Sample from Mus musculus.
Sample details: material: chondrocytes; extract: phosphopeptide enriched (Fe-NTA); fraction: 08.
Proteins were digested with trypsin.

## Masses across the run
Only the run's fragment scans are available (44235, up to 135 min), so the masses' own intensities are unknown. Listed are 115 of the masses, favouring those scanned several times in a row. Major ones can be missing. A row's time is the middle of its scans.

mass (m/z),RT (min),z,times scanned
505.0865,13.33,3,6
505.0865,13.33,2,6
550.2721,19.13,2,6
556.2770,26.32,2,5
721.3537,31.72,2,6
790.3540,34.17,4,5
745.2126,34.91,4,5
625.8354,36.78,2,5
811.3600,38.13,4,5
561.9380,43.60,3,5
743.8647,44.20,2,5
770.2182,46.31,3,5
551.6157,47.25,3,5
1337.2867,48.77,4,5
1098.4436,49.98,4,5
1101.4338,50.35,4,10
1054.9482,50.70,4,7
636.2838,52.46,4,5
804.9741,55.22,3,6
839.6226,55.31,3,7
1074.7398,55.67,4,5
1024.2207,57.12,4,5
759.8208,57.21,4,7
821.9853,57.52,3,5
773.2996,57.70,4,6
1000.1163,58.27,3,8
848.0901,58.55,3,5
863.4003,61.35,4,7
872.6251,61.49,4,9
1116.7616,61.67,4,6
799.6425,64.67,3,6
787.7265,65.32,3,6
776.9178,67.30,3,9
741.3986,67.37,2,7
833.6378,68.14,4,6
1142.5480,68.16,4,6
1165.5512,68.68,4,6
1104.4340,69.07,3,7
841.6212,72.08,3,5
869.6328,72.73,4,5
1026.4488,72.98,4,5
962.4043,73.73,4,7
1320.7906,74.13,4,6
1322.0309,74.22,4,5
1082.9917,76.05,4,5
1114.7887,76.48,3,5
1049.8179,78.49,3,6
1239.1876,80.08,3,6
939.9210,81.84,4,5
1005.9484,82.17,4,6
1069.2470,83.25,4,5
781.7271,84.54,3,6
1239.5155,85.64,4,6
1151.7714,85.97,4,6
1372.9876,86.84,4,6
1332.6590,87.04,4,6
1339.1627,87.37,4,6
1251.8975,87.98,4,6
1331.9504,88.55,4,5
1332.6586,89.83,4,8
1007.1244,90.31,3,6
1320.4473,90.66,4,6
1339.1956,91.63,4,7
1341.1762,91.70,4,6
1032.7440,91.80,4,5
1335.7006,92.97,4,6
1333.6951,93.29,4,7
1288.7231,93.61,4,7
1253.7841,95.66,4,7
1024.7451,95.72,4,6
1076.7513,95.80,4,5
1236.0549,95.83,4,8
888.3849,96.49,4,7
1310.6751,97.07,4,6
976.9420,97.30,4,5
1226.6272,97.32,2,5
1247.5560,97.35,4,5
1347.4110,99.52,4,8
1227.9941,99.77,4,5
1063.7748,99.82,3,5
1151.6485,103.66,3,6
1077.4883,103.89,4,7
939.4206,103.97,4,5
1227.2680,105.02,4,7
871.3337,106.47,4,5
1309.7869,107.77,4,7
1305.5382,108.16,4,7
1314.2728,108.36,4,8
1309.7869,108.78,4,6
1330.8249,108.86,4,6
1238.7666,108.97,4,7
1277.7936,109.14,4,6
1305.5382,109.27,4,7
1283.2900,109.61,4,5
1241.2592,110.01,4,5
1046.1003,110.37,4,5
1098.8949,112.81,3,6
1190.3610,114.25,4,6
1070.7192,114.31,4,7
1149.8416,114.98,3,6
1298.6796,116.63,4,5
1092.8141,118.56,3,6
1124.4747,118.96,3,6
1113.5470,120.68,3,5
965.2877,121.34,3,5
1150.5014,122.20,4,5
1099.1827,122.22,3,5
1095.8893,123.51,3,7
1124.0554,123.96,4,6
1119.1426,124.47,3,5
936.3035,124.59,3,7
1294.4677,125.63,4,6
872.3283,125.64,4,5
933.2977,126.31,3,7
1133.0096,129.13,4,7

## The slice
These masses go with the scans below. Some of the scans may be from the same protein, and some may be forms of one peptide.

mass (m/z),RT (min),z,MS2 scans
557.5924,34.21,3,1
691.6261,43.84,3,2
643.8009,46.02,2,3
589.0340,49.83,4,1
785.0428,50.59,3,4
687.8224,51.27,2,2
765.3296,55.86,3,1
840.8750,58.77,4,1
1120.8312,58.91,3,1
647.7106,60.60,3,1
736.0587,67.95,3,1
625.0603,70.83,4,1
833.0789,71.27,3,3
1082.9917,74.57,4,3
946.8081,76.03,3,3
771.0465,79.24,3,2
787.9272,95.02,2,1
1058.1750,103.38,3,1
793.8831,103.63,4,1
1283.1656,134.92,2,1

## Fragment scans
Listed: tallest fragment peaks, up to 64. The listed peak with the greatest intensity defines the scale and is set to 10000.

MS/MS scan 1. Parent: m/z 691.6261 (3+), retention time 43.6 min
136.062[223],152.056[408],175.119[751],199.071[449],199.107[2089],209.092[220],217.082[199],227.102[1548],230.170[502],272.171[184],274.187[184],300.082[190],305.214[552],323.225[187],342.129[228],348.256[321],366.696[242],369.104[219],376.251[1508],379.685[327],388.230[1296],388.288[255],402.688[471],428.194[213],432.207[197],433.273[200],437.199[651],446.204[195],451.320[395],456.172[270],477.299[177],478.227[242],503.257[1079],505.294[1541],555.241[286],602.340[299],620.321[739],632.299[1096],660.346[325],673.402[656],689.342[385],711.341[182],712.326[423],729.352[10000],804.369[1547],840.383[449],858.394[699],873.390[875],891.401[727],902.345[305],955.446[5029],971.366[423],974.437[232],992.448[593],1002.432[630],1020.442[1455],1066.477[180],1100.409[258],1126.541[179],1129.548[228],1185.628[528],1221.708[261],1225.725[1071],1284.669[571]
Likeliest peptide: [+304.2071]-AEDS[+79.9663]DSEPEPEDNVR, probability 99%
Protein: 5'-3' exoribonuclease 2 (Xrn2, Q9DBR1)
Labelled peaks: 175.119 -> y1, 274.187 -> y2, 388.230 -> y3, 503.257 -> y4, 632.299 -> y5, 729.352 -> y6, 858.394 -> y7, 955.446 -> y8, 478.227 -> y8^2, 376.251 -> b1, 505.294 -> b2, 620.321 -> b3, 902.345 -> b5, 711.341 -> y6-18, 712.326 -> y6-17, 840.383 -> y7-18, 1066.477 -> y9-18, 689.342 -> b4-98, 804.369 -> b5-98, 891.401 -> b6-98, 971.366 -> b6-18, 1020.442 -> b7-98, 1100.409 -> b7-18, 348.256 -> a1, 477.299 -> a2, 199.071 -> SE-18 internal, 199.107 -> EP-28 internal, 209.092 -> EP-18 internal, 217.082 -> SE internal, 227.102 -> EP internal, 342.129 -> PED internal, 456.172 -> PEDN internal, 555.241 -> PEDNV internal, 305.214 -> tag ion

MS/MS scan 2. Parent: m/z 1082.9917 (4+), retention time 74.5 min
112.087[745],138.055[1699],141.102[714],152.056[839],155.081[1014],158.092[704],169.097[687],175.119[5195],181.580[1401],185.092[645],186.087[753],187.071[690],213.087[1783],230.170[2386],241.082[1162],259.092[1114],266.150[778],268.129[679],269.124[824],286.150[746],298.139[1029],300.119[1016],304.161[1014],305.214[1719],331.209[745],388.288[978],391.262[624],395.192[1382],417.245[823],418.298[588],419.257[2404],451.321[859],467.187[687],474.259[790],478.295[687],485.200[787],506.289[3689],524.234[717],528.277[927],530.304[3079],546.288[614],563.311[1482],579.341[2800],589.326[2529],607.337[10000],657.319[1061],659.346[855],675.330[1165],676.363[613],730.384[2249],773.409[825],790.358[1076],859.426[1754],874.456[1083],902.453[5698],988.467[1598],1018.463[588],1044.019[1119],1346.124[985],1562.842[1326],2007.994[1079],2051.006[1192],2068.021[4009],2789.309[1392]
Likeliest peptide: [+304.2071]-NSTPS[+79.9663]EPDSGQGPPAEEEEGEEEAAK[+304.2071]EEAEAQGVR, probability 85%
Protein: Hepatoma-derived growth factor (Hdgf, P51859)
Labelled peaks: 175.119 -> y1, 331.209 -> y3, 530.304 -> y5, 659.346 -> y6, 730.384 -> y7, 859.426 -> y8, 988.467 -> y9, 474.259 -> y10^3, 1562.842 -> y12, 1346.124 -> y22^2, 419.257 -> b1, 506.289 -> b2, 607.337 -> b3, 158.092 -> y1-17, 589.326 -> b3-18, 773.409 -> b5-98, 902.453 -> b6-98, 391.262 -> a1, 478.295 -> a2, 579.341 -> a3, 141.102 -> PA-28 internal, 155.081 -> GP internal, 169.097 -> PA internal, 185.092 -> PD-28 internal, 186.087 -> GQ internal, 187.071 -> EG internal, 213.087 -> PD internal, 241.082 -> EE-18 internal, 259.092 -> EE internal, 266.150 -> PPA internal, 298.139 -> PAE internal, 300.119 -> PDS internal, 395.192 -> PPAE internal, 485.200 -> PDSGQ internal, 524.234 -> PPAEE internal, 112.087 -> imm R-17, 305.214 -> tag ion

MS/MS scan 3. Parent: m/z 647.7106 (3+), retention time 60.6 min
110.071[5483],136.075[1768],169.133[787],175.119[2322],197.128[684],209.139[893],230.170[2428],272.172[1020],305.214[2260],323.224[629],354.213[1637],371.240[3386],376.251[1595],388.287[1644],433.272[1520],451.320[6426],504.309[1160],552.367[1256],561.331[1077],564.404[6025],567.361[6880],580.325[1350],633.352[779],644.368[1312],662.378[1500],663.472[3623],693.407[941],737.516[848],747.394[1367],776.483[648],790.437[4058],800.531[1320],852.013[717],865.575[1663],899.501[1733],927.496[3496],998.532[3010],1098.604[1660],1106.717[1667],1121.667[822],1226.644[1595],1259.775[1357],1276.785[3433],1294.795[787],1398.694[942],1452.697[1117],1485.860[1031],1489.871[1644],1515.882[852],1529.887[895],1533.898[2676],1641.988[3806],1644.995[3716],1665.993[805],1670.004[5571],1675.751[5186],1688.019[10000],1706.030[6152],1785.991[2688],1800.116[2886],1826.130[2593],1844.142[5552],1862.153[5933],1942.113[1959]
Likeliest peptide: [+304.2071]-K[+304.2071]QIQTS[+79.9663]PVPVR, probability 50%; [+304.2071]-K[+304.2071]QIQT[+79.9663]SPVPVR, probability 40%
Too few site-determining ions to place the modification firmly.
Protein: Serine/threonine-protein kinase LATS2 (Lats2, Q7TSJ6)
Labelled peaks for the leading candidate: 175.119 -> y1, 371.240 -> y3, 567.361 -> y5, 737.516 -> b1, 865.575 -> b2, 1106.717 -> b4, 354.213 -> y3-17, 1276.785 -> b6-98, 305.214 -> tag ion
Further peaks fit a co-eluting peptide: [+304.2071]-QQTQHAVEGDC[+57.0215]DIHVLK[+304.2071], 4+, precursor 647.34. Ions: 451.320 -> y1, 561.331 -> b2, 564.404 -> y2, 662.378 -> b3, 663.472 -> y3, 790.437 -> b4, 800.531 -> y4, 927.496 -> b5, 998.532 -> b6, 1226.644 -> b8, 1398.694 -> b10

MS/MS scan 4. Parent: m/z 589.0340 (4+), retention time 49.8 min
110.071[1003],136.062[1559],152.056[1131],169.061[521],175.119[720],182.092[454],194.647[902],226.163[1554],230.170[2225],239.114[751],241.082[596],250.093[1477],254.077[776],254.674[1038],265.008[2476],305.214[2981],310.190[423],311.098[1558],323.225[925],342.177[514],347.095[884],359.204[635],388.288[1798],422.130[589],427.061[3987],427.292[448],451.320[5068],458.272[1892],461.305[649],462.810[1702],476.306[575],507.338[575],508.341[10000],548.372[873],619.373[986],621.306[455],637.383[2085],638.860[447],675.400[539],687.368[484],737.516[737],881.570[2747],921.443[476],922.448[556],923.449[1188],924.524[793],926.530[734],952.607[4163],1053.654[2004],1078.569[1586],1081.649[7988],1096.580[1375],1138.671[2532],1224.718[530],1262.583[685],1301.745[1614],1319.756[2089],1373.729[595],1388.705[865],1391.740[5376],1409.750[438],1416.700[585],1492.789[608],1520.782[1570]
Likeliest peptide: [+304.2071]-K[+304.2071]GSAEGS[+79.9663]S[+79.9663]DEEGK[+304.2071], probability 99%
Protein: Hepatoma-derived growth factor (Hdgf, P51859)
Labelled peaks: 451.320 -> y1, 226.163 -> y1^2, 508.341 -> y2, 254.674 -> y2^2, 637.383 -> y3, 737.516 -> b1, 881.570 -> b3, 952.607 -> b4, 1081.649 -> b5, 1138.671 -> b6, 619.373 -> y3-18, 310.190 -> y3-18^2, 1053.654 -> a5, 305.214 -> tag ion

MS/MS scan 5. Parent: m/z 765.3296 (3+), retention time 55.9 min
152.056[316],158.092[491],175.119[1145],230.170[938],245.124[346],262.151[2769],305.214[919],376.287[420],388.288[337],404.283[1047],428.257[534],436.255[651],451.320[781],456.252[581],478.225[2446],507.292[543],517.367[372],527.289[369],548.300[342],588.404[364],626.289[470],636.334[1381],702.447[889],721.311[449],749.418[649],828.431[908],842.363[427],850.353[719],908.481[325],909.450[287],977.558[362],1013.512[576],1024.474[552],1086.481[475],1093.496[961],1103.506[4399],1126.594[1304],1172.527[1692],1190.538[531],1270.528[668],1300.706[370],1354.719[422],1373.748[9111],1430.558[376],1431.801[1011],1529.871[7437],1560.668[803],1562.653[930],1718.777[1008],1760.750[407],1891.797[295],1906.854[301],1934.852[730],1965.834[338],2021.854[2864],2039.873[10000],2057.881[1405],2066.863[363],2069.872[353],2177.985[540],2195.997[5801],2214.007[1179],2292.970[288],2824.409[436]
Likeliest peptide: [+304.2071]-MAELC[+57.0215]DS[+79.9663]PREQDSESR, probability 99%
Protein: Caspase-8 (Casp8, O89110)
Labelled peaks: 175.119 -> y1, 262.151 -> y2, 478.225 -> y4, 721.311 -> y6, 850.353 -> y7, 1103.506 -> y9, 436.255 -> b1, 507.292 -> b2, 636.334 -> b3, 749.418 -> b4, 909.450 -> b5, 1024.474 -> b6, 158.092 -> y1-17, 245.124 -> y2-17, 1086.481 -> y9-17, 1172.527 -> y10-98, 1560.668 -> y13-98, 1760.750 -> y15-98, 1093.496 -> b7-98, 842.363 -> b11-18^2, 1718.777 -> b12-98, 1934.852 -> b14-98, 626.289 -> PREQD internal, 305.214 -> tag ion

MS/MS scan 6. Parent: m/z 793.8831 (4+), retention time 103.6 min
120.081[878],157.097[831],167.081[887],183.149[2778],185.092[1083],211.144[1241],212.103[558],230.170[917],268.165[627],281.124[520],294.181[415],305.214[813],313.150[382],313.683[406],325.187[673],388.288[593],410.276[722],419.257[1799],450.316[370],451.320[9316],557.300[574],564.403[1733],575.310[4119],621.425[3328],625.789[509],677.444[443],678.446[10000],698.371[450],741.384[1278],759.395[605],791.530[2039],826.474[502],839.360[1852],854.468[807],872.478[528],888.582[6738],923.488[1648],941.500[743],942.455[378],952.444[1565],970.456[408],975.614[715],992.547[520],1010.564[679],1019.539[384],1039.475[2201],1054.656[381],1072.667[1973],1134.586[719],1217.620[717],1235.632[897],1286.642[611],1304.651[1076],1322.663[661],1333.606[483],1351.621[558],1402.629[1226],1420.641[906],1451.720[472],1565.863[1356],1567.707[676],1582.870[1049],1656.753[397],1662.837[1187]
Likeliest peptide: [+304.2071]-NSS[+79.9663]PSIS[+79.9663]PNTSFASDGSPSPLGGIK[+304.2071], probability 80%; [+304.2071]-NS[+79.9663]SPSIS[+79.9663]PNTSFASDGSPSPLGGIK[+304.2071], probability 20%
Too few site-determining ions to place the modification firmly.
Protein: 5'-3' exoribonuclease 2 (Xrn2, Q9DBR1)
Labelled peaks for the leading candidate: 451.320 -> y1, 564.403 -> y2, 621.425 -> y3, 678.446 -> y4, 791.530 -> y5, 888.582 -> y6, 975.614 -> y7, 1072.667 -> y8, 419.257 -> b1, 970.456 -> b6, 1054.656 -> y8-18, 575.310 -> b3-98, 759.395 -> b5-98, 839.360 -> b5-18, 872.478 -> b6-98, 952.444 -> b6-18, 1039.475 -> b7-98, 1351.621 -> b10-98, 1656.753 -> b13-98, 942.455 -> a6, 157.097 -> PS-28 internal, 167.081 -> PS-18 internal, 183.149 -> PL-28 internal, 185.092 -> PS internal, 211.144 -> PL internal, 212.103 -> PN internal, 268.165 -> PLG internal, 313.150 -> PNT internal, 325.187 -> PLGG internal, 120.081 -> imm F, 305.214 -> tag ion

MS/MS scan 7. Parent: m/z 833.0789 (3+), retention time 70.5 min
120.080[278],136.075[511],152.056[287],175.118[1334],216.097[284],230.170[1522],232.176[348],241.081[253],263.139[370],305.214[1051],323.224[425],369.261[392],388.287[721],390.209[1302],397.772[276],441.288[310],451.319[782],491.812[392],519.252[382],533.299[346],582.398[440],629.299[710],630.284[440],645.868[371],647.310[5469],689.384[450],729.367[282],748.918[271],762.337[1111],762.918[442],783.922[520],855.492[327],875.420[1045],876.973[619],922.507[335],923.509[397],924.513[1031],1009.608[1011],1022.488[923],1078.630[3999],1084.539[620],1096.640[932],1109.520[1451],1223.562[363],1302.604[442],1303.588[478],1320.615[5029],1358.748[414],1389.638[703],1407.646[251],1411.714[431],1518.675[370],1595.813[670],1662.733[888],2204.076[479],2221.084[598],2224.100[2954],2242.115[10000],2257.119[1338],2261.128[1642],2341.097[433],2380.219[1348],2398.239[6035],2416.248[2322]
Likeliest peptide: [+304.2071]-K[+304.2071]GSES[+79.9663]PNSFLDQESQR, probability 98%
Protein: Connector enhancer of kinase suppressor of ras 3 (Cnksr3, Q8BMA3)
Labelled peaks: 175.118 -> y1, 390.209 -> y3, 519.252 -> y4, 647.310 -> y5, 762.337 -> y6, 875.420 -> y7, 1022.488 -> y8, 1109.520 -> y9, 1223.562 -> y10, 1320.615 -> y11, 369.261 -> b1^2, 397.772 -> b2^2, 441.288 -> b3^2, 629.299 -> y5-18, 630.284 -> y5-17, 1302.604 -> y11-18, 1303.588 -> y11-17, 1389.638 -> y12-98, 1518.675 -> y13-98, 1662.733 -> y15-98, 645.868 -> b7-98^2, 689.384 -> b8-98^2, 729.367 -> b8-18^2, 762.918 -> b9-98^2, 876.973 -> b11-98^2, 120.080 -> imm F, 305.214 -> tag ion

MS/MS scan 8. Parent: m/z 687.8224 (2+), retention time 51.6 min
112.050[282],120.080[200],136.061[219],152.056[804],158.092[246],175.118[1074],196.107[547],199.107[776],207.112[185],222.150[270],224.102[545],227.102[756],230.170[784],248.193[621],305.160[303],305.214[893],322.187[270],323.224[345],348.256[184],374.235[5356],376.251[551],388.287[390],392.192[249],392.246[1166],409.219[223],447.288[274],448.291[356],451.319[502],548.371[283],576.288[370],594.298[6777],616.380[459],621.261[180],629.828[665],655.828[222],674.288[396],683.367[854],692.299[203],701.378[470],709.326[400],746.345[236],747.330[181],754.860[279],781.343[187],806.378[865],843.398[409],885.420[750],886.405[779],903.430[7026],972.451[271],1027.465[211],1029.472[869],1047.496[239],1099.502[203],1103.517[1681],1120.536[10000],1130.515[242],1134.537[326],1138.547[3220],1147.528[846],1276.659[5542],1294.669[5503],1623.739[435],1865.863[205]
Likeliest peptide: [+304.2071]-S[+79.9663]PPDGQSFR, probability 99%
Protein: SH3 domain-binding protein 2 (Sh3bp2, Q06649)
Labelled peaks: 175.118 -> y1, 322.187 -> y2, 409.219 -> y3, 594.298 -> y5, 709.326 -> y6, 806.378 -> y7, 903.430 -> y8, 781.343 -> b4, 158.092 -> y1-17, 305.160 -> y2-17, 392.192 -> y3-17, 576.288 -> y5-18, 692.299 -> y6-17, 885.420 -> y8-18, 886.405 -> y8-17, 683.367 -> b4-98, 120.080 -> imm F, 305.214 -> tag ion

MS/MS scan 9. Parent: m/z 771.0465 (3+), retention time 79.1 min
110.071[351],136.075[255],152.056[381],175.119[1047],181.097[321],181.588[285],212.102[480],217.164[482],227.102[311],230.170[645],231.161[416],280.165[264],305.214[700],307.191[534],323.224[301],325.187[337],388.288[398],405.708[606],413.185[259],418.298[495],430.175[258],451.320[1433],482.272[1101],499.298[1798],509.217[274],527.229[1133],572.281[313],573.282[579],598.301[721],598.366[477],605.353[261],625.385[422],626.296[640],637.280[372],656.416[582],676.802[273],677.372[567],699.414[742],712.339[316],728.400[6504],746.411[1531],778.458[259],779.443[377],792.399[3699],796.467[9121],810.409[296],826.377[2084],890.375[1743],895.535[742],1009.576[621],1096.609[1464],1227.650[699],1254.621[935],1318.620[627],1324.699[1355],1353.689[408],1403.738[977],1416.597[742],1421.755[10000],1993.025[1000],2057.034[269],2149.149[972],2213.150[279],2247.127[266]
Likeliest peptide: [+304.2071]-RM[+15.9949]S[+79.9663]DPPMSNVPTVPNLR, probability 99%
Protein: SH3 domain-binding protein 2 (Sh3bp2, Q06649)
Labelled peaks: 175.119 -> y1, 499.298 -> y4, 598.366 -> y5, 699.414 -> y6, 796.467 -> y7, 895.535 -> y8, 1009.576 -> y9, 1096.609 -> y10, 1227.650 -> y11, 1324.699 -> y12, 1421.755 -> y13, 231.161 -> b1^2, 890.375 -> b4, 1416.597 -> b9, 482.272 -> y4-17, 778.458 -> y7-18, 779.443 -> y7-17, 1403.738 -> y13-18, 677.372 -> b3-98, 792.399 -> b4-98, 826.377 -> b4-64, 1318.620 -> b9-98, 212.102 -> PN internal, 325.187 -> PNL internal, 413.185 -> PPMS internal, 430.175 -> PMSN internal, 527.229 -> PPMSN internal, 626.296 -> PPMSNV internal, 305.214 -> tag ion

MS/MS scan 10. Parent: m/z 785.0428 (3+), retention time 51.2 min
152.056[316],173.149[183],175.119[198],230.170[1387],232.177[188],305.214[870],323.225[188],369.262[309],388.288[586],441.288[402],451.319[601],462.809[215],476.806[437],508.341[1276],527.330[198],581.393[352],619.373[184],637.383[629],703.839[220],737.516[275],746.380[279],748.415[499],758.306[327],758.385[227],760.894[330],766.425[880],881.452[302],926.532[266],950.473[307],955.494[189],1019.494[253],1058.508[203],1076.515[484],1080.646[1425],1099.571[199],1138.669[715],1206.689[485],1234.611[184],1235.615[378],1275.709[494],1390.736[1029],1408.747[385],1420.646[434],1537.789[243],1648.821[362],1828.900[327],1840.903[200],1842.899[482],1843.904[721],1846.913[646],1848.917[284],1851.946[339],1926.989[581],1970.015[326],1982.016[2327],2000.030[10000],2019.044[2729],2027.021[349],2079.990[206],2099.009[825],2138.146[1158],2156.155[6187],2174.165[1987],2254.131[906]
Same neutral mass as scan 4, at another charge. The peaks in common include that scan's b1, b6, y1, y2 and y3.
Likeliest peptide: [+304.2071]-K[+304.2071]GSAEGS[+79.9663]S[+79.9663]DEEGK[+304.2071], probability 90%
Protein: Hepatoma-derived growth factor (Hdgf, P51859)
Labelled peaks: 451.319 -> y1, 508.341 -> y2, 637.383 -> y3, 766.425 -> y4, 881.452 -> y5, 737.516 -> b1, 369.262 -> b1^2, 441.288 -> b3^2, 476.806 -> b4^2, 1138.669 -> b6, 619.373 -> y3-18, 748.415 -> y4-18, 950.473 -> y6-98, 305.214 -> tag ion

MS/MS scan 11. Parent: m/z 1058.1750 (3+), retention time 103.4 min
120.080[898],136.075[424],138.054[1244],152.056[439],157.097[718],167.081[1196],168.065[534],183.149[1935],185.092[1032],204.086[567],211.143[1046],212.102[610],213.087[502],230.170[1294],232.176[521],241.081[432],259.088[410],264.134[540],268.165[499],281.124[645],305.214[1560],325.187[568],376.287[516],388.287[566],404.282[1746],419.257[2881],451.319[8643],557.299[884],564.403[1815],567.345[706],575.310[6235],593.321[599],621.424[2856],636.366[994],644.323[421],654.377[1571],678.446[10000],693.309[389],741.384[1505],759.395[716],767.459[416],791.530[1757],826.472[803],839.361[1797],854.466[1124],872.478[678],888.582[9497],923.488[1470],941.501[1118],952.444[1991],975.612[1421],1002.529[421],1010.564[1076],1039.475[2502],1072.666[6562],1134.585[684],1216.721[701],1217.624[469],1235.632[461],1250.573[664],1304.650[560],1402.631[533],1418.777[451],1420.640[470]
Likeliest peptide: [+304.2071]-NSS[+79.9663]PSIS[+79.9663]PNTSFASDGSPSPLGGIK[+304.2071], probability 75%; [+304.2071]-NS[+79.9663]SPSIS[+79.9663]PNTSFASDGSPSPLGGIK[+304.2071], probability 15%; [+304.2071]-NSSPS[+79.9663]IS[+79.9663]PNTSFASDGSPSPLGGIK[+304.2071], probability 5%
Too few site-determining ions to place the modification firmly.
Protein: 5'-3' exoribonuclease 2 (Xrn2, Q9DBR1)
Labelled peaks for the leading candidate: 451.319 -> y1, 564.403 -> y2, 621.424 -> y3, 678.446 -> y4, 791.530 -> y5, 888.582 -> y6, 975.612 -> y7, 1072.666 -> y8, 1216.721 -> y10, 1418.777 -> y12, 419.257 -> b1, 575.310 -> b3-98, 759.395 -> b5-98, 839.361 -> b5-18, 872.478 -> b6-98, 952.444 -> b6-18, 1039.475 -> b7-98, 1250.573 -> b9-98, 157.097 -> PS-28 internal, 167.081 -> PS-18 internal, 183.149 -> PL-28 internal, 185.092 -> PS internal, 211.143 -> PL internal, 212.102 -> PN internal, 268.165 -> PLG internal, 325.187 -> PLGG internal, 120.080 -> imm F, 305.214 -> tag ion

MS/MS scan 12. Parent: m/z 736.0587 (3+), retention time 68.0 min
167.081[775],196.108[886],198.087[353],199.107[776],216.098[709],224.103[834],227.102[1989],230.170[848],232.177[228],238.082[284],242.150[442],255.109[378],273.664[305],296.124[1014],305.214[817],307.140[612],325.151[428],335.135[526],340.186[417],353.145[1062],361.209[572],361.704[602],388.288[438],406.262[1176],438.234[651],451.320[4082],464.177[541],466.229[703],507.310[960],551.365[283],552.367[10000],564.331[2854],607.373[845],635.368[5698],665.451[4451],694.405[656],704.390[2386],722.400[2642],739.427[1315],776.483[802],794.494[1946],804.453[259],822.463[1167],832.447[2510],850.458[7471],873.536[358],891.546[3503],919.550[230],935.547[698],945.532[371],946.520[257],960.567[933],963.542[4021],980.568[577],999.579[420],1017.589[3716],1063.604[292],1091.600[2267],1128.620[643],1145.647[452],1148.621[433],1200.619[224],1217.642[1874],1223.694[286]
Likeliest peptide: [+304.2071]-TTGASQLQGS[+79.9663]PEITK[+304.2071], probability 99%
Protein: Aprataxin and PNK-like factor (Aplf, Q9D842)
Labelled peaks: 451.320 -> y1, 552.367 -> y2, 665.451 -> y3, 794.494 -> y4, 891.546 -> y5, 406.262 -> b1, 507.310 -> b2, 564.331 -> b3, 635.368 -> b4, 722.400 -> b5, 850.458 -> b6, 963.542 -> b7, 1091.600 -> b8, 1148.621 -> b9, 776.483 -> y4-18, 873.536 -> y5-18, 960.567 -> y6-98, 1017.589 -> y7-98, 1145.647 -> y8-98, 704.390 -> b5-18, 832.447 -> b6-18, 945.532 -> b7-18, 946.520 -> b7-17, 1217.642 -> b10-98, 607.373 -> a4, 694.405 -> a5, 822.463 -> a6, 935.547 -> a7, 1063.604 -> a8, 198.087 -> SQ-18 internal, 199.107 -> PE-28 internal, 216.098 -> SQ internal, 227.102 -> PE internal, 242.150 -> QL internal, 340.186 -> PEI internal, 305.214 -> tag ion

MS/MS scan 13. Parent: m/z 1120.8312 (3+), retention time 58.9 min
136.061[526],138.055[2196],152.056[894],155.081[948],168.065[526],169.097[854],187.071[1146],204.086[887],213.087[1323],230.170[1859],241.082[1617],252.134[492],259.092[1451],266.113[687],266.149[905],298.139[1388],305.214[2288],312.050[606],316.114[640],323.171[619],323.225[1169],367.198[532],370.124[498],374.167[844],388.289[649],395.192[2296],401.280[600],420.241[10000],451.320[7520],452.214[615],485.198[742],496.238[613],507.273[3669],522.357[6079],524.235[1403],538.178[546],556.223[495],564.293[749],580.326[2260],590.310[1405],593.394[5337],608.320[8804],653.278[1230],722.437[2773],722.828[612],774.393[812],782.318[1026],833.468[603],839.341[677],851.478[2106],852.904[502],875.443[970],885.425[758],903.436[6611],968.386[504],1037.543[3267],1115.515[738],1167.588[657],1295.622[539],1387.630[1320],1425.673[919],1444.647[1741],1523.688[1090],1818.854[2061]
Likeliest peptide: [+304.2071]-N[+0.9840]S[+79.9663]TPSEPDSGQGPPAEEEEGEEEAAK[+304.2071], probability 90%
Protein: Hepatoma-derived growth factor (Hdgf, P51859)
Labelled peaks: 451.320 -> y1, 522.357 -> y2, 593.394 -> y3, 722.437 -> y4, 851.478 -> y5, 1037.543 -> y7, 1295.622 -> y9, 1818.854 -> y14, 1387.630 -> y24^2, 420.241 -> b1, 833.468 -> y5-18, 590.310 -> b3-98, 774.393 -> b5-98, 903.436 -> b6-98, 1115.515 -> b8-98, 1444.647 -> b12-98, 155.081 -> GP internal, 169.097 -> PA internal, 187.071 -> EG internal, 213.087 -> PD internal, 241.082 -> EE-18 internal, 252.134 -> GPP internal, 259.092 -> EE internal, 266.149 -> PPA internal, 298.139 -> PAE internal, 316.114 -> EEG internal, 323.171 -> GPPA internal, 395.192 -> PPAE internal, 485.198 -> PDSGQ internal, 524.235 -> PPAEE internal, 556.223 -> PAEEE internal, 653.278 -> PPAEEE internal, 305.214 -> tag ion

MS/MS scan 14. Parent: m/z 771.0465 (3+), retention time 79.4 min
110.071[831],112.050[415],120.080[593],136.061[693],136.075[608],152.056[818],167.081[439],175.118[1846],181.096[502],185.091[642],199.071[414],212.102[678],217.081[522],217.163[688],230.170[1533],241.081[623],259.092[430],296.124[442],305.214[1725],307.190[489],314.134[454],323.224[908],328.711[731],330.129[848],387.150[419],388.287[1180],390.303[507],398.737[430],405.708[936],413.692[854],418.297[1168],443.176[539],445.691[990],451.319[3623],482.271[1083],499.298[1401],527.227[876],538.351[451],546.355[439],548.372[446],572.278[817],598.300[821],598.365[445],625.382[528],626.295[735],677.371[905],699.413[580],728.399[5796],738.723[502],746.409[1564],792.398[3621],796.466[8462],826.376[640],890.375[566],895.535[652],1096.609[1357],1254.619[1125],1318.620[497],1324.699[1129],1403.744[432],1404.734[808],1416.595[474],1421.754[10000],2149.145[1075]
The same precursor as scan 9 and at about the same time. Recurring here: scan 9's y4, y5, y6, y7, y8, y10, y12 and y13.
Likeliest peptide: [+304.2071]-RM[+15.9949]S[+79.9663]DPPMSNVPTVPNLR, probability 99%
Protein: SH3 domain-binding protein 2 (Sh3bp2, Q06649)
Labelled peaks: 175.118 -> y1, 499.298 -> y4, 598.365 -> y5, 699.413 -> y6, 796.466 -> y7, 398.737 -> y7^2, 895.535 -> y8, 1096.609 -> y10, 1324.699 -> y12, 1421.754 -> y13, 890.375 -> b4, 445.691 -> b4^2, 1416.595 -> b9, 482.271 -> y4-17, 1403.744 -> y13-18, 1404.734 -> y13-17, 677.371 -> b3-98, 792.398 -> b4-98, 826.376 -> b4-64, 1318.620 -> b9-98, 212.102 -> PN internal, 527.227 -> PPMSN internal, 626.295 -> PPMSNV internal, 305.214 -> tag ion

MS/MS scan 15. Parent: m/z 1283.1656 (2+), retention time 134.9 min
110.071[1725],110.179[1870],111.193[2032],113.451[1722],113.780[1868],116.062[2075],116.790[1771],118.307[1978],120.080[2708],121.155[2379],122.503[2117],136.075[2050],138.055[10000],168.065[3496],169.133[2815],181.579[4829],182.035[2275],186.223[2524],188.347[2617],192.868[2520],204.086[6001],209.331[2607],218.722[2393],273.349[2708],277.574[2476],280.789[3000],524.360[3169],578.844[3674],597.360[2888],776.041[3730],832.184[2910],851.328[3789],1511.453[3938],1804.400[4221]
Likeliest peptide: none found

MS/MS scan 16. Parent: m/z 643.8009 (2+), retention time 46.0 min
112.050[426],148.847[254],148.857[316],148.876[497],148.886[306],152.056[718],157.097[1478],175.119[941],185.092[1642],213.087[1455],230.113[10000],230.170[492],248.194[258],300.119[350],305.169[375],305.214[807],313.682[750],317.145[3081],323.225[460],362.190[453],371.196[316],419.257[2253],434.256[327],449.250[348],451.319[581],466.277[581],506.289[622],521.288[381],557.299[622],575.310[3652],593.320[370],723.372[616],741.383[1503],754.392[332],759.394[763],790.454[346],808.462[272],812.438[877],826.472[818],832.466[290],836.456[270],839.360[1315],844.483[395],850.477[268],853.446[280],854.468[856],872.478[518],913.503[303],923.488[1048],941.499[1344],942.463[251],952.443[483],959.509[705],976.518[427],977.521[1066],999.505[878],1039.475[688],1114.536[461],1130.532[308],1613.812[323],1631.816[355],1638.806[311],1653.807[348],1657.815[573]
Likeliest peptide: [+304.2071]-NSS[+79.9663]PSISPN, probability 90%; [+304.2071]-NSSPS[+79.9663]ISPN, probability 10%
Too few site-determining ions to place the modification firmly.
Protein: 5'-3' exoribonuclease 2 (Xrn2, Q9DBR1)
Labelled peaks for the leading candidate: 230.113 -> y2, 317.145 -> y3, 419.257 -> b1, 506.289 -> b2, 213.087 -> y2-17, 300.119 -> y3-17, 575.310 -> b3-98, 759.394 -> b5-98, 839.360 -> b5-18, 872.478 -> b6-98, 952.443 -> b6-18, 959.509 -> b7-98, 1039.475 -> b7-18, 157.097 -> PS-28 internal, 185.092 -> PS internal, 305.214 -> tag ion

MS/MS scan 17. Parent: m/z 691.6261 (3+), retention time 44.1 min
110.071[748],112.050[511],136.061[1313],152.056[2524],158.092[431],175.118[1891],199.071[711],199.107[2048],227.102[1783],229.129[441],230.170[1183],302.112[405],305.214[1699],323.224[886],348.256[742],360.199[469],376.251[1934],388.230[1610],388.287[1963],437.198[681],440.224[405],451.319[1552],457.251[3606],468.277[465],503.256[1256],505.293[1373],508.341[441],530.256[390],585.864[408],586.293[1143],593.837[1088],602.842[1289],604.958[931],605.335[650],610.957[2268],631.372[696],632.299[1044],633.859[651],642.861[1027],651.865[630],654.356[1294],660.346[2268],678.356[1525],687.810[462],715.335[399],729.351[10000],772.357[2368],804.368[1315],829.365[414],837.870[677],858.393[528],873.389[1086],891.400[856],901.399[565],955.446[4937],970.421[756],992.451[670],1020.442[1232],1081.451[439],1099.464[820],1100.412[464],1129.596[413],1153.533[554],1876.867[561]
The same precursor as scan 1. Recurring here: scan 1's b2, y1, y3, y4, y5, y6, y7 and y8.
Likeliest peptide: [+304.2071]-AEDS[+79.9663]DSEPEPEDNVR, probability 85%; [+304.2071]-AEDSDS[+79.9663]EPEPEDNVR, probability 10%
Too few site-determining ions to place the modification firmly.
Protein: 5'-3' exoribonuclease 2 (Xrn2, Q9DBR1)
Labelled peaks for the leading candidate: 175.118 -> y1, 388.230 -> y3, 503.256 -> y4, 632.299 -> y5, 729.351 -> y6, 858.393 -> y7, 955.446 -> y8, 376.251 -> b1, 505.293 -> b2, 158.092 -> y1-17, 804.368 -> b5-98, 891.400 -> b6-98, 1020.442 -> b7-98, 1100.412 -> b7-18, 348.256 -> a1, 305.214 -> tag ion

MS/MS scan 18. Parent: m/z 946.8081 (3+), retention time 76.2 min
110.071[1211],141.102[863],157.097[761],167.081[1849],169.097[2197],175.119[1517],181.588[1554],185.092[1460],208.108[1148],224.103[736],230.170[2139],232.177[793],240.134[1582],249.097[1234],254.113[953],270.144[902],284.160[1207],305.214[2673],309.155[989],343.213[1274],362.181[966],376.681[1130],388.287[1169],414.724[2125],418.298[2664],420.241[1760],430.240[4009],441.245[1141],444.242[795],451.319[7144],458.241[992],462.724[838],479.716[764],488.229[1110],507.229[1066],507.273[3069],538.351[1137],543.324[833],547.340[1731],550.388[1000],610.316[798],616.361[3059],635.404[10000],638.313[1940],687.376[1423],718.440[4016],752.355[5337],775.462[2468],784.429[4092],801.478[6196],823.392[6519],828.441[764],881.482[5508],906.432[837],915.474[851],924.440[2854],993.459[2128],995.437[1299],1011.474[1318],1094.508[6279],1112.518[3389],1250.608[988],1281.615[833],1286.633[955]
Likeliest peptide: [+304.2071]-DSMNATSTPAASSPSVLTT[+79.9663]PSK[+304.2071], probability 95%
Protein: Protein HIRA (Hira, Q61666)
Labelled peaks: 451.319 -> y1, 538.351 -> y2, 635.404 -> y3, 420.241 -> b1, 507.273 -> b2, 638.313 -> b3, 752.355 -> b4, 823.392 -> b5, 924.440 -> b6, 1011.474 -> b7, 1112.518 -> b8, 718.440 -> y4-98, 906.432 -> b6-18, 993.459 -> b7-18, 1094.508 -> b8-18, 610.316 -> a3, 141.102 -> PA-28 internal, 157.097 -> SP-28 internal, 167.081 -> SP-18 internal, 169.097 -> PA internal, 185.092 -> SP internal, 240.134 -> PAA internal, 270.144 -> TPA internal, 284.160 -> PSV internal, 305.214 -> tag ion

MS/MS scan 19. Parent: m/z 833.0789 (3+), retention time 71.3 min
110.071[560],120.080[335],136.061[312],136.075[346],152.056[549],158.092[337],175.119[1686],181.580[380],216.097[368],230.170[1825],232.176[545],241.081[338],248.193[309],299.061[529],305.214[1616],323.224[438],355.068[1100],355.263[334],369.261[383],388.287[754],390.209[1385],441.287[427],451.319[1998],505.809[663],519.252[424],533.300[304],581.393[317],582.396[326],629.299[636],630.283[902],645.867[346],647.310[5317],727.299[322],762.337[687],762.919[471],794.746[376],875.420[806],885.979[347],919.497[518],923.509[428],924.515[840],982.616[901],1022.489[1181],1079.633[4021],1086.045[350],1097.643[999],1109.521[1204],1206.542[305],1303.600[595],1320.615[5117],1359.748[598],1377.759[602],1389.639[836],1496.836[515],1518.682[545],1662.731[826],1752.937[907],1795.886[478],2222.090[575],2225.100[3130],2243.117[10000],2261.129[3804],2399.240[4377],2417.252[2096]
Same precursor as scan 7. Recurring here: that scan's y3, y4, y5, y6, y7, y8, y9 and y11.
Likeliest peptide: [+304.2071]-K[+304.2071]GSES[+79.9663]PNSFLDQESQR, probability 99%
Protein: Connector enhancer of kinase suppressor of ras 3 (Cnksr3, Q8BMA3)
Labelled peaks: 175.119 -> y1, 390.209 -> y3, 519.252 -> y4, 647.310 -> y5, 762.337 -> y6, 875.420 -> y7, 1022.489 -> y8, 1109.521 -> y9, 1320.615 -> y11, 369.261 -> b1^2, 441.287 -> b3^2, 505.809 -> b4^2, 158.092 -> y1-17, 629.299 -> y5-18, 630.283 -> y5-17, 1206.542 -> y10-17, 1303.600 -> y11-17, 1389.639 -> y12-98, 1518.682 -> y13-98, 1662.731 -> y15-98, 1079.633 -> b5-98, 645.867 -> b7-98^2, 1377.759 -> b8-98, 762.919 -> b9-98^2, 1752.937 -> b11-98, 216.097 -> SQ internal, 120.080 -> imm F, 305.214 -> tag ion

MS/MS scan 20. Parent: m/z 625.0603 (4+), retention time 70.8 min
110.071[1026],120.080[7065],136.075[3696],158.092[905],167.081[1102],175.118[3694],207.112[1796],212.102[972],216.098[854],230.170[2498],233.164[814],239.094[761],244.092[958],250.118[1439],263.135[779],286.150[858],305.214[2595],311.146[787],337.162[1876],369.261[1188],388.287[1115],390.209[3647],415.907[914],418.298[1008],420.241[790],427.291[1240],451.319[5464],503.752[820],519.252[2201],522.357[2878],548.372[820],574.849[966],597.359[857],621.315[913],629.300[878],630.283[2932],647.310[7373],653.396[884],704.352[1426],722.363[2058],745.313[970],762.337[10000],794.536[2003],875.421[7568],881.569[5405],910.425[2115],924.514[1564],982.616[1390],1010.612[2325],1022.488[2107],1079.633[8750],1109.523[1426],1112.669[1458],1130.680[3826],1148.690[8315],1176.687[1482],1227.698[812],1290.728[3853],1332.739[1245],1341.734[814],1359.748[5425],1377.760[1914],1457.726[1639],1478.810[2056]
The same neutral mass as scan 7, in a different charge state and at about the same time. Shared peaks include scan 7's y1, y3, y4, y5, y6, y7, y8 and y9.
Likeliest peptide: [+304.2071]-K[+304.2071]GSES[+79.9663]PNSFLDQESQR, probability 99%
Protein: Connector enhancer of kinase suppressor of ras 3 (Cnksr3, Q8BMA3)
Labelled peaks: 175.118 -> y1, 390.209 -> y3, 519.252 -> y4, 647.310 -> y5, 762.337 -> y6, 875.421 -> y7, 1022.488 -> y8, 1109.523 -> y9, 369.261 -> b1^2, 794.536 -> b2, 881.569 -> b3, 1010.612 -> b4, 158.092 -> y1-17, 286.150 -> y2-17, 629.300 -> y5-18, 630.283 -> y5-17, 745.313 -> y6-17, 1079.633 -> b5-98, 1176.687 -> b6-98, 1290.728 -> b7-98, 1377.760 -> b8-98, 1457.726 -> b8-18, 982.616 -> a4, 212.102 -> PN internal, 216.098 -> SQ internal, 244.092 -> DQ internal, 120.080 -> imm F, 305.214 -> tag ion

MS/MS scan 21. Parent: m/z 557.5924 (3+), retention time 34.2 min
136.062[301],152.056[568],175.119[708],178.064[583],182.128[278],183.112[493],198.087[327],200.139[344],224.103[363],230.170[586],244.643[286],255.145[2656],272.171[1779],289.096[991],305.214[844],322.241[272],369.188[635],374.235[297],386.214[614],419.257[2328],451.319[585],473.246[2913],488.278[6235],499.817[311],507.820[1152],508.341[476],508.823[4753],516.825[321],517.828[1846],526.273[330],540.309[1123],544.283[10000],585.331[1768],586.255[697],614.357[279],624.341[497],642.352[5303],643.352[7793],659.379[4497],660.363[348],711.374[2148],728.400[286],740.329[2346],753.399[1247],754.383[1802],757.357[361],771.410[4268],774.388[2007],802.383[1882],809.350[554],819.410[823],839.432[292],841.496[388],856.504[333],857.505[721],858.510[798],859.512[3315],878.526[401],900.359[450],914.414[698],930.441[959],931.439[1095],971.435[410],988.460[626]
Likeliest peptide: [+304.2071]-NS[+79.9663]PGC[+57.0215]QVASNPR, probability 99%
Protein: 5'-3' exoribonuclease 2 (Xrn2, Q9DBR1)
Labelled peaks: 175.119 -> y1, 272.171 -> y2, 386.214 -> y3, 473.246 -> y4, 544.283 -> y5, 643.352 -> y6, 771.410 -> y7, 931.439 -> y8, 988.460 -> y9, 419.257 -> b1, 586.255 -> b2, 740.329 -> b4, 900.359 -> b5, 255.145 -> y2-17, 369.188 -> y3-17, 526.273 -> y5-18, 753.399 -> y7-18, 754.383 -> y7-17, 914.414 -> y8-17, 971.435 -> y9-17, 488.278 -> b2-98, 585.331 -> b3-98, 642.352 -> b4-98, 802.383 -> b5-98, 930.441 -> b6-98, 289.096 -> C[+57.0215]Q internal, 305.214 -> tag ion

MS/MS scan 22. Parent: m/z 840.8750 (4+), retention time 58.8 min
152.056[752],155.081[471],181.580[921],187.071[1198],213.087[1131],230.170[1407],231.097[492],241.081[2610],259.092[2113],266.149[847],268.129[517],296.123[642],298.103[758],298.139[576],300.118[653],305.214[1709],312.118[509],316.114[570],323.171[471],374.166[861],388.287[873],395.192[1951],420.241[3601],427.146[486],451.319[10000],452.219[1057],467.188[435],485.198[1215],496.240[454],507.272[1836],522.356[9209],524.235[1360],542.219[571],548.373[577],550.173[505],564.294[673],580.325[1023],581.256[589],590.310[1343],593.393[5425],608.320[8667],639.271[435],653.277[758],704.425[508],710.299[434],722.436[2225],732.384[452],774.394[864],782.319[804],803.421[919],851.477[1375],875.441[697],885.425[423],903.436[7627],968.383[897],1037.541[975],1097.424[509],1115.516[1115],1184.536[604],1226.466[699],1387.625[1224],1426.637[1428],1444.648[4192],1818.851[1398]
The same neutral mass as scan 13, at another charge and at about the same time. The peaks in common include scan 13's y1, y2, y3, y4, y5, y7, y14 and y24^2.
Likeliest peptide: [+304.2071]-N[+0.9840]S[+79.9663]TPSEPDSGQGPPAEEEEGEEEAAK[+304.2071], probability 90%
Protein: Hepatoma-derived growth factor (Hdgf, P51859)
Labelled peaks: 451.319 -> y1, 522.356 -> y2, 593.393 -> y3, 722.436 -> y4, 851.477 -> y5, 1037.541 -> y7, 1818.851 -> y14, 1387.625 -> y24^2, 420.241 -> b1, 704.425 -> y4-18, 590.310 -> b3-98, 774.394 -> b5-98, 903.436 -> b6-98, 1115.516 -> b8-98, 1444.648 -> b12-98, 155.081 -> GP internal, 187.071 -> EG internal, 213.087 -> PD internal, 231.097 -> EE-28 internal, 241.081 -> EE-18 internal, 259.092 -> EE internal, 266.149 -> PPA internal, 298.103 -> EEG-18 internal, 298.139 -> PAE internal, 300.118 -> PDS internal, 316.114 -> EEG internal, 323.171 -> GPPA internal, 395.192 -> PPAE internal, 485.198 -> PDSGQ internal, 524.235 -> PPAEE internal, 542.219 -> PDSGQG internal, 653.277 -> PPAEEE internal, 305.214 -> tag ion

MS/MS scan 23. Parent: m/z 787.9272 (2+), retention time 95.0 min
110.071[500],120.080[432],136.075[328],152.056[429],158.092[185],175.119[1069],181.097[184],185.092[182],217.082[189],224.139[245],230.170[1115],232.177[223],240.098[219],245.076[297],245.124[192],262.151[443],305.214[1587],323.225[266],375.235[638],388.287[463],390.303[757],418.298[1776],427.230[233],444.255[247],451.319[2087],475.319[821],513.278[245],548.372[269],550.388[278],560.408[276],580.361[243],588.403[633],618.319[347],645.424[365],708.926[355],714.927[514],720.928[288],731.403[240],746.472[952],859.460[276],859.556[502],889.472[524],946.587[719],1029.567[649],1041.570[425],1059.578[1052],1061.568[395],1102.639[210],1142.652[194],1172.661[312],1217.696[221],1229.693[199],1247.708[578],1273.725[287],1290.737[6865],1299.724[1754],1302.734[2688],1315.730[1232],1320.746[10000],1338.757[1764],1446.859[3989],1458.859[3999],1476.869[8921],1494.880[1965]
Likeliest peptide: [+304.2071]-LGLGTLSSS[+79.9663]LSR, probability 85%; [+304.2071]-LGLGTLSS[+79.9663]SLSR, probability 10%
Too few site-determining ions to place the modification firmly.
Protein: Myotubularin-related protein 5 (Sbf1, Q6ZPE2)
Labelled peaks for the leading candidate: 175.119 -> y1, 262.151 -> y2, 375.235 -> y3, 418.298 -> b1, 475.319 -> b2, 588.403 -> b3, 645.424 -> b4, 746.472 -> b5, 859.556 -> b6, 946.587 -> b7, 158.092 -> y1-17, 245.124 -> y2-17, 444.255 -> y4-98, 618.319 -> y6-98, 731.403 -> y7-98, 889.472 -> y9-98, 1059.578 -> y11-98, 1102.639 -> b9-98, 390.303 -> a1, 560.408 -> a3, 305.214 -> tag ion

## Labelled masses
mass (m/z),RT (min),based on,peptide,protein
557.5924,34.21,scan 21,[+304.2071]-NS[+79.9663]PGC[+57.0215]QVASNPR,Xrn2
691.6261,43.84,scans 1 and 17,[+304.2071]-AEDS[+79.9663]DSEPEPEDNVR,Xrn2
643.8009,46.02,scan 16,[+304.2071]-NSS[+79.9663]PSISPN (site uncertain),Xrn2
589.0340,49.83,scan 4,[+304.2071]-K[+304.2071]GSAEGS[+79.9663]S[+79.9663]DEEGK[+304.2071],Hdgf
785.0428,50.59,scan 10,[+304.2071]-K[+304.2071]GSAEGS[+79.9663]S[+79.9663]DEEGK[+304.2071],Hdgf
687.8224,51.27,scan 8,[+304.2071]-S[+79.9663]PPDGQSFR,Sh3bp2
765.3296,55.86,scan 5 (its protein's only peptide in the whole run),[+304.2071]-MAELC[+57.0215]DS[+79.9663]PREQDSESR,Casp8 (rests on one peptide)
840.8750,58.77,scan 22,[+304.2071]-N[+0.9840]S[+79.9663]TPSEPDSGQGPPAEEEEGEEEAAK[+304.2071],Hdgf
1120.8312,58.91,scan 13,[+304.2071]-N[+0.9840]S[+79.9663]TPSEPDSGQGPPAEEEEGEEEAAK[+304.2071],Hdgf
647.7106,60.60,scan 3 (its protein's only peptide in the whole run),[+304.2071]-K[+304.2071]QIQTS[+79.9663]PVPVR (site uncertain),Lats2 (rests on one peptide)
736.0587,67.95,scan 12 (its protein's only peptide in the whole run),[+304.2071]-TTGASQLQGS[+79.9663]PEITK[+304.2071],Aplf (rests on one peptide)
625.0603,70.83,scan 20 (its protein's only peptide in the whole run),[+304.2071]-K[+304.2071]GSES[+79.9663]PNSFLDQESQR,Cnksr3 (rests on one peptide)
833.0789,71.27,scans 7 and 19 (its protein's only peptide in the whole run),[+304.2071]-K[+304.2071]GSES[+79.9663]PNSFLDQESQR,Cnksr3 (rests on one peptide)
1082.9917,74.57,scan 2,[+304.2071]-NSTPS[+79.9663]EPDSGQGPPAEEEEGEEEAAK[+304.2071]EEAEAQGVR,Hdgf
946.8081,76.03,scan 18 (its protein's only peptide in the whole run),[+304.2071]-DSMNATSTPAASSPSVLTT[+79.9663]PSK[+304.2071],Hira (rests on one peptide)
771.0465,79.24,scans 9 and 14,[+304.2071]-RM[+15.9949]S[+79.9663]DPPMSNVPTVPNLR,Sh3bp2
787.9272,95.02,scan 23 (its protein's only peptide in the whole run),[+304.2071]-LGLGTLSSS[+79.9663]LSR (site uncertain),Sbf1 (rests on one peptide)
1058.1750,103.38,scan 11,[+304.2071]-NSS[+79.9663]PSIS[+79.9663]PNTSFASDGSPSPLGGIK[+304.2071] (site uncertain),Xrn2
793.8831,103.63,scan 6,[+304.2071]-NSS[+79.9663]PSIS[+79.9663]PNTSFASDGSPSPLGGIK[+304.2071] (site uncertain),Xrn2
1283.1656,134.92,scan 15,unassigned,-

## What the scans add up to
- Scans 1, 6, 11, 16, 17 and 21: 4 peptides of 5'-3' exoribonuclease 2 (Xrn2, Q9DBR1). These scans cover residues 447-458, 469-493 and 496-510 of its 951 residues.
- Scans 2, 4, 10, 13 and 22: 3 peptides of Hepatoma-derived growth factor (Hdgf, P51859). These scans cover residues 126-138 and 198-232 of its 237 residues.
- Scans 8, 9 and 14: 2 peptides of SH3 domain-binding protein 2 (Sh3bp2, Q06649). These scans cover residues 275-291 and 414-422 of its 559 residues.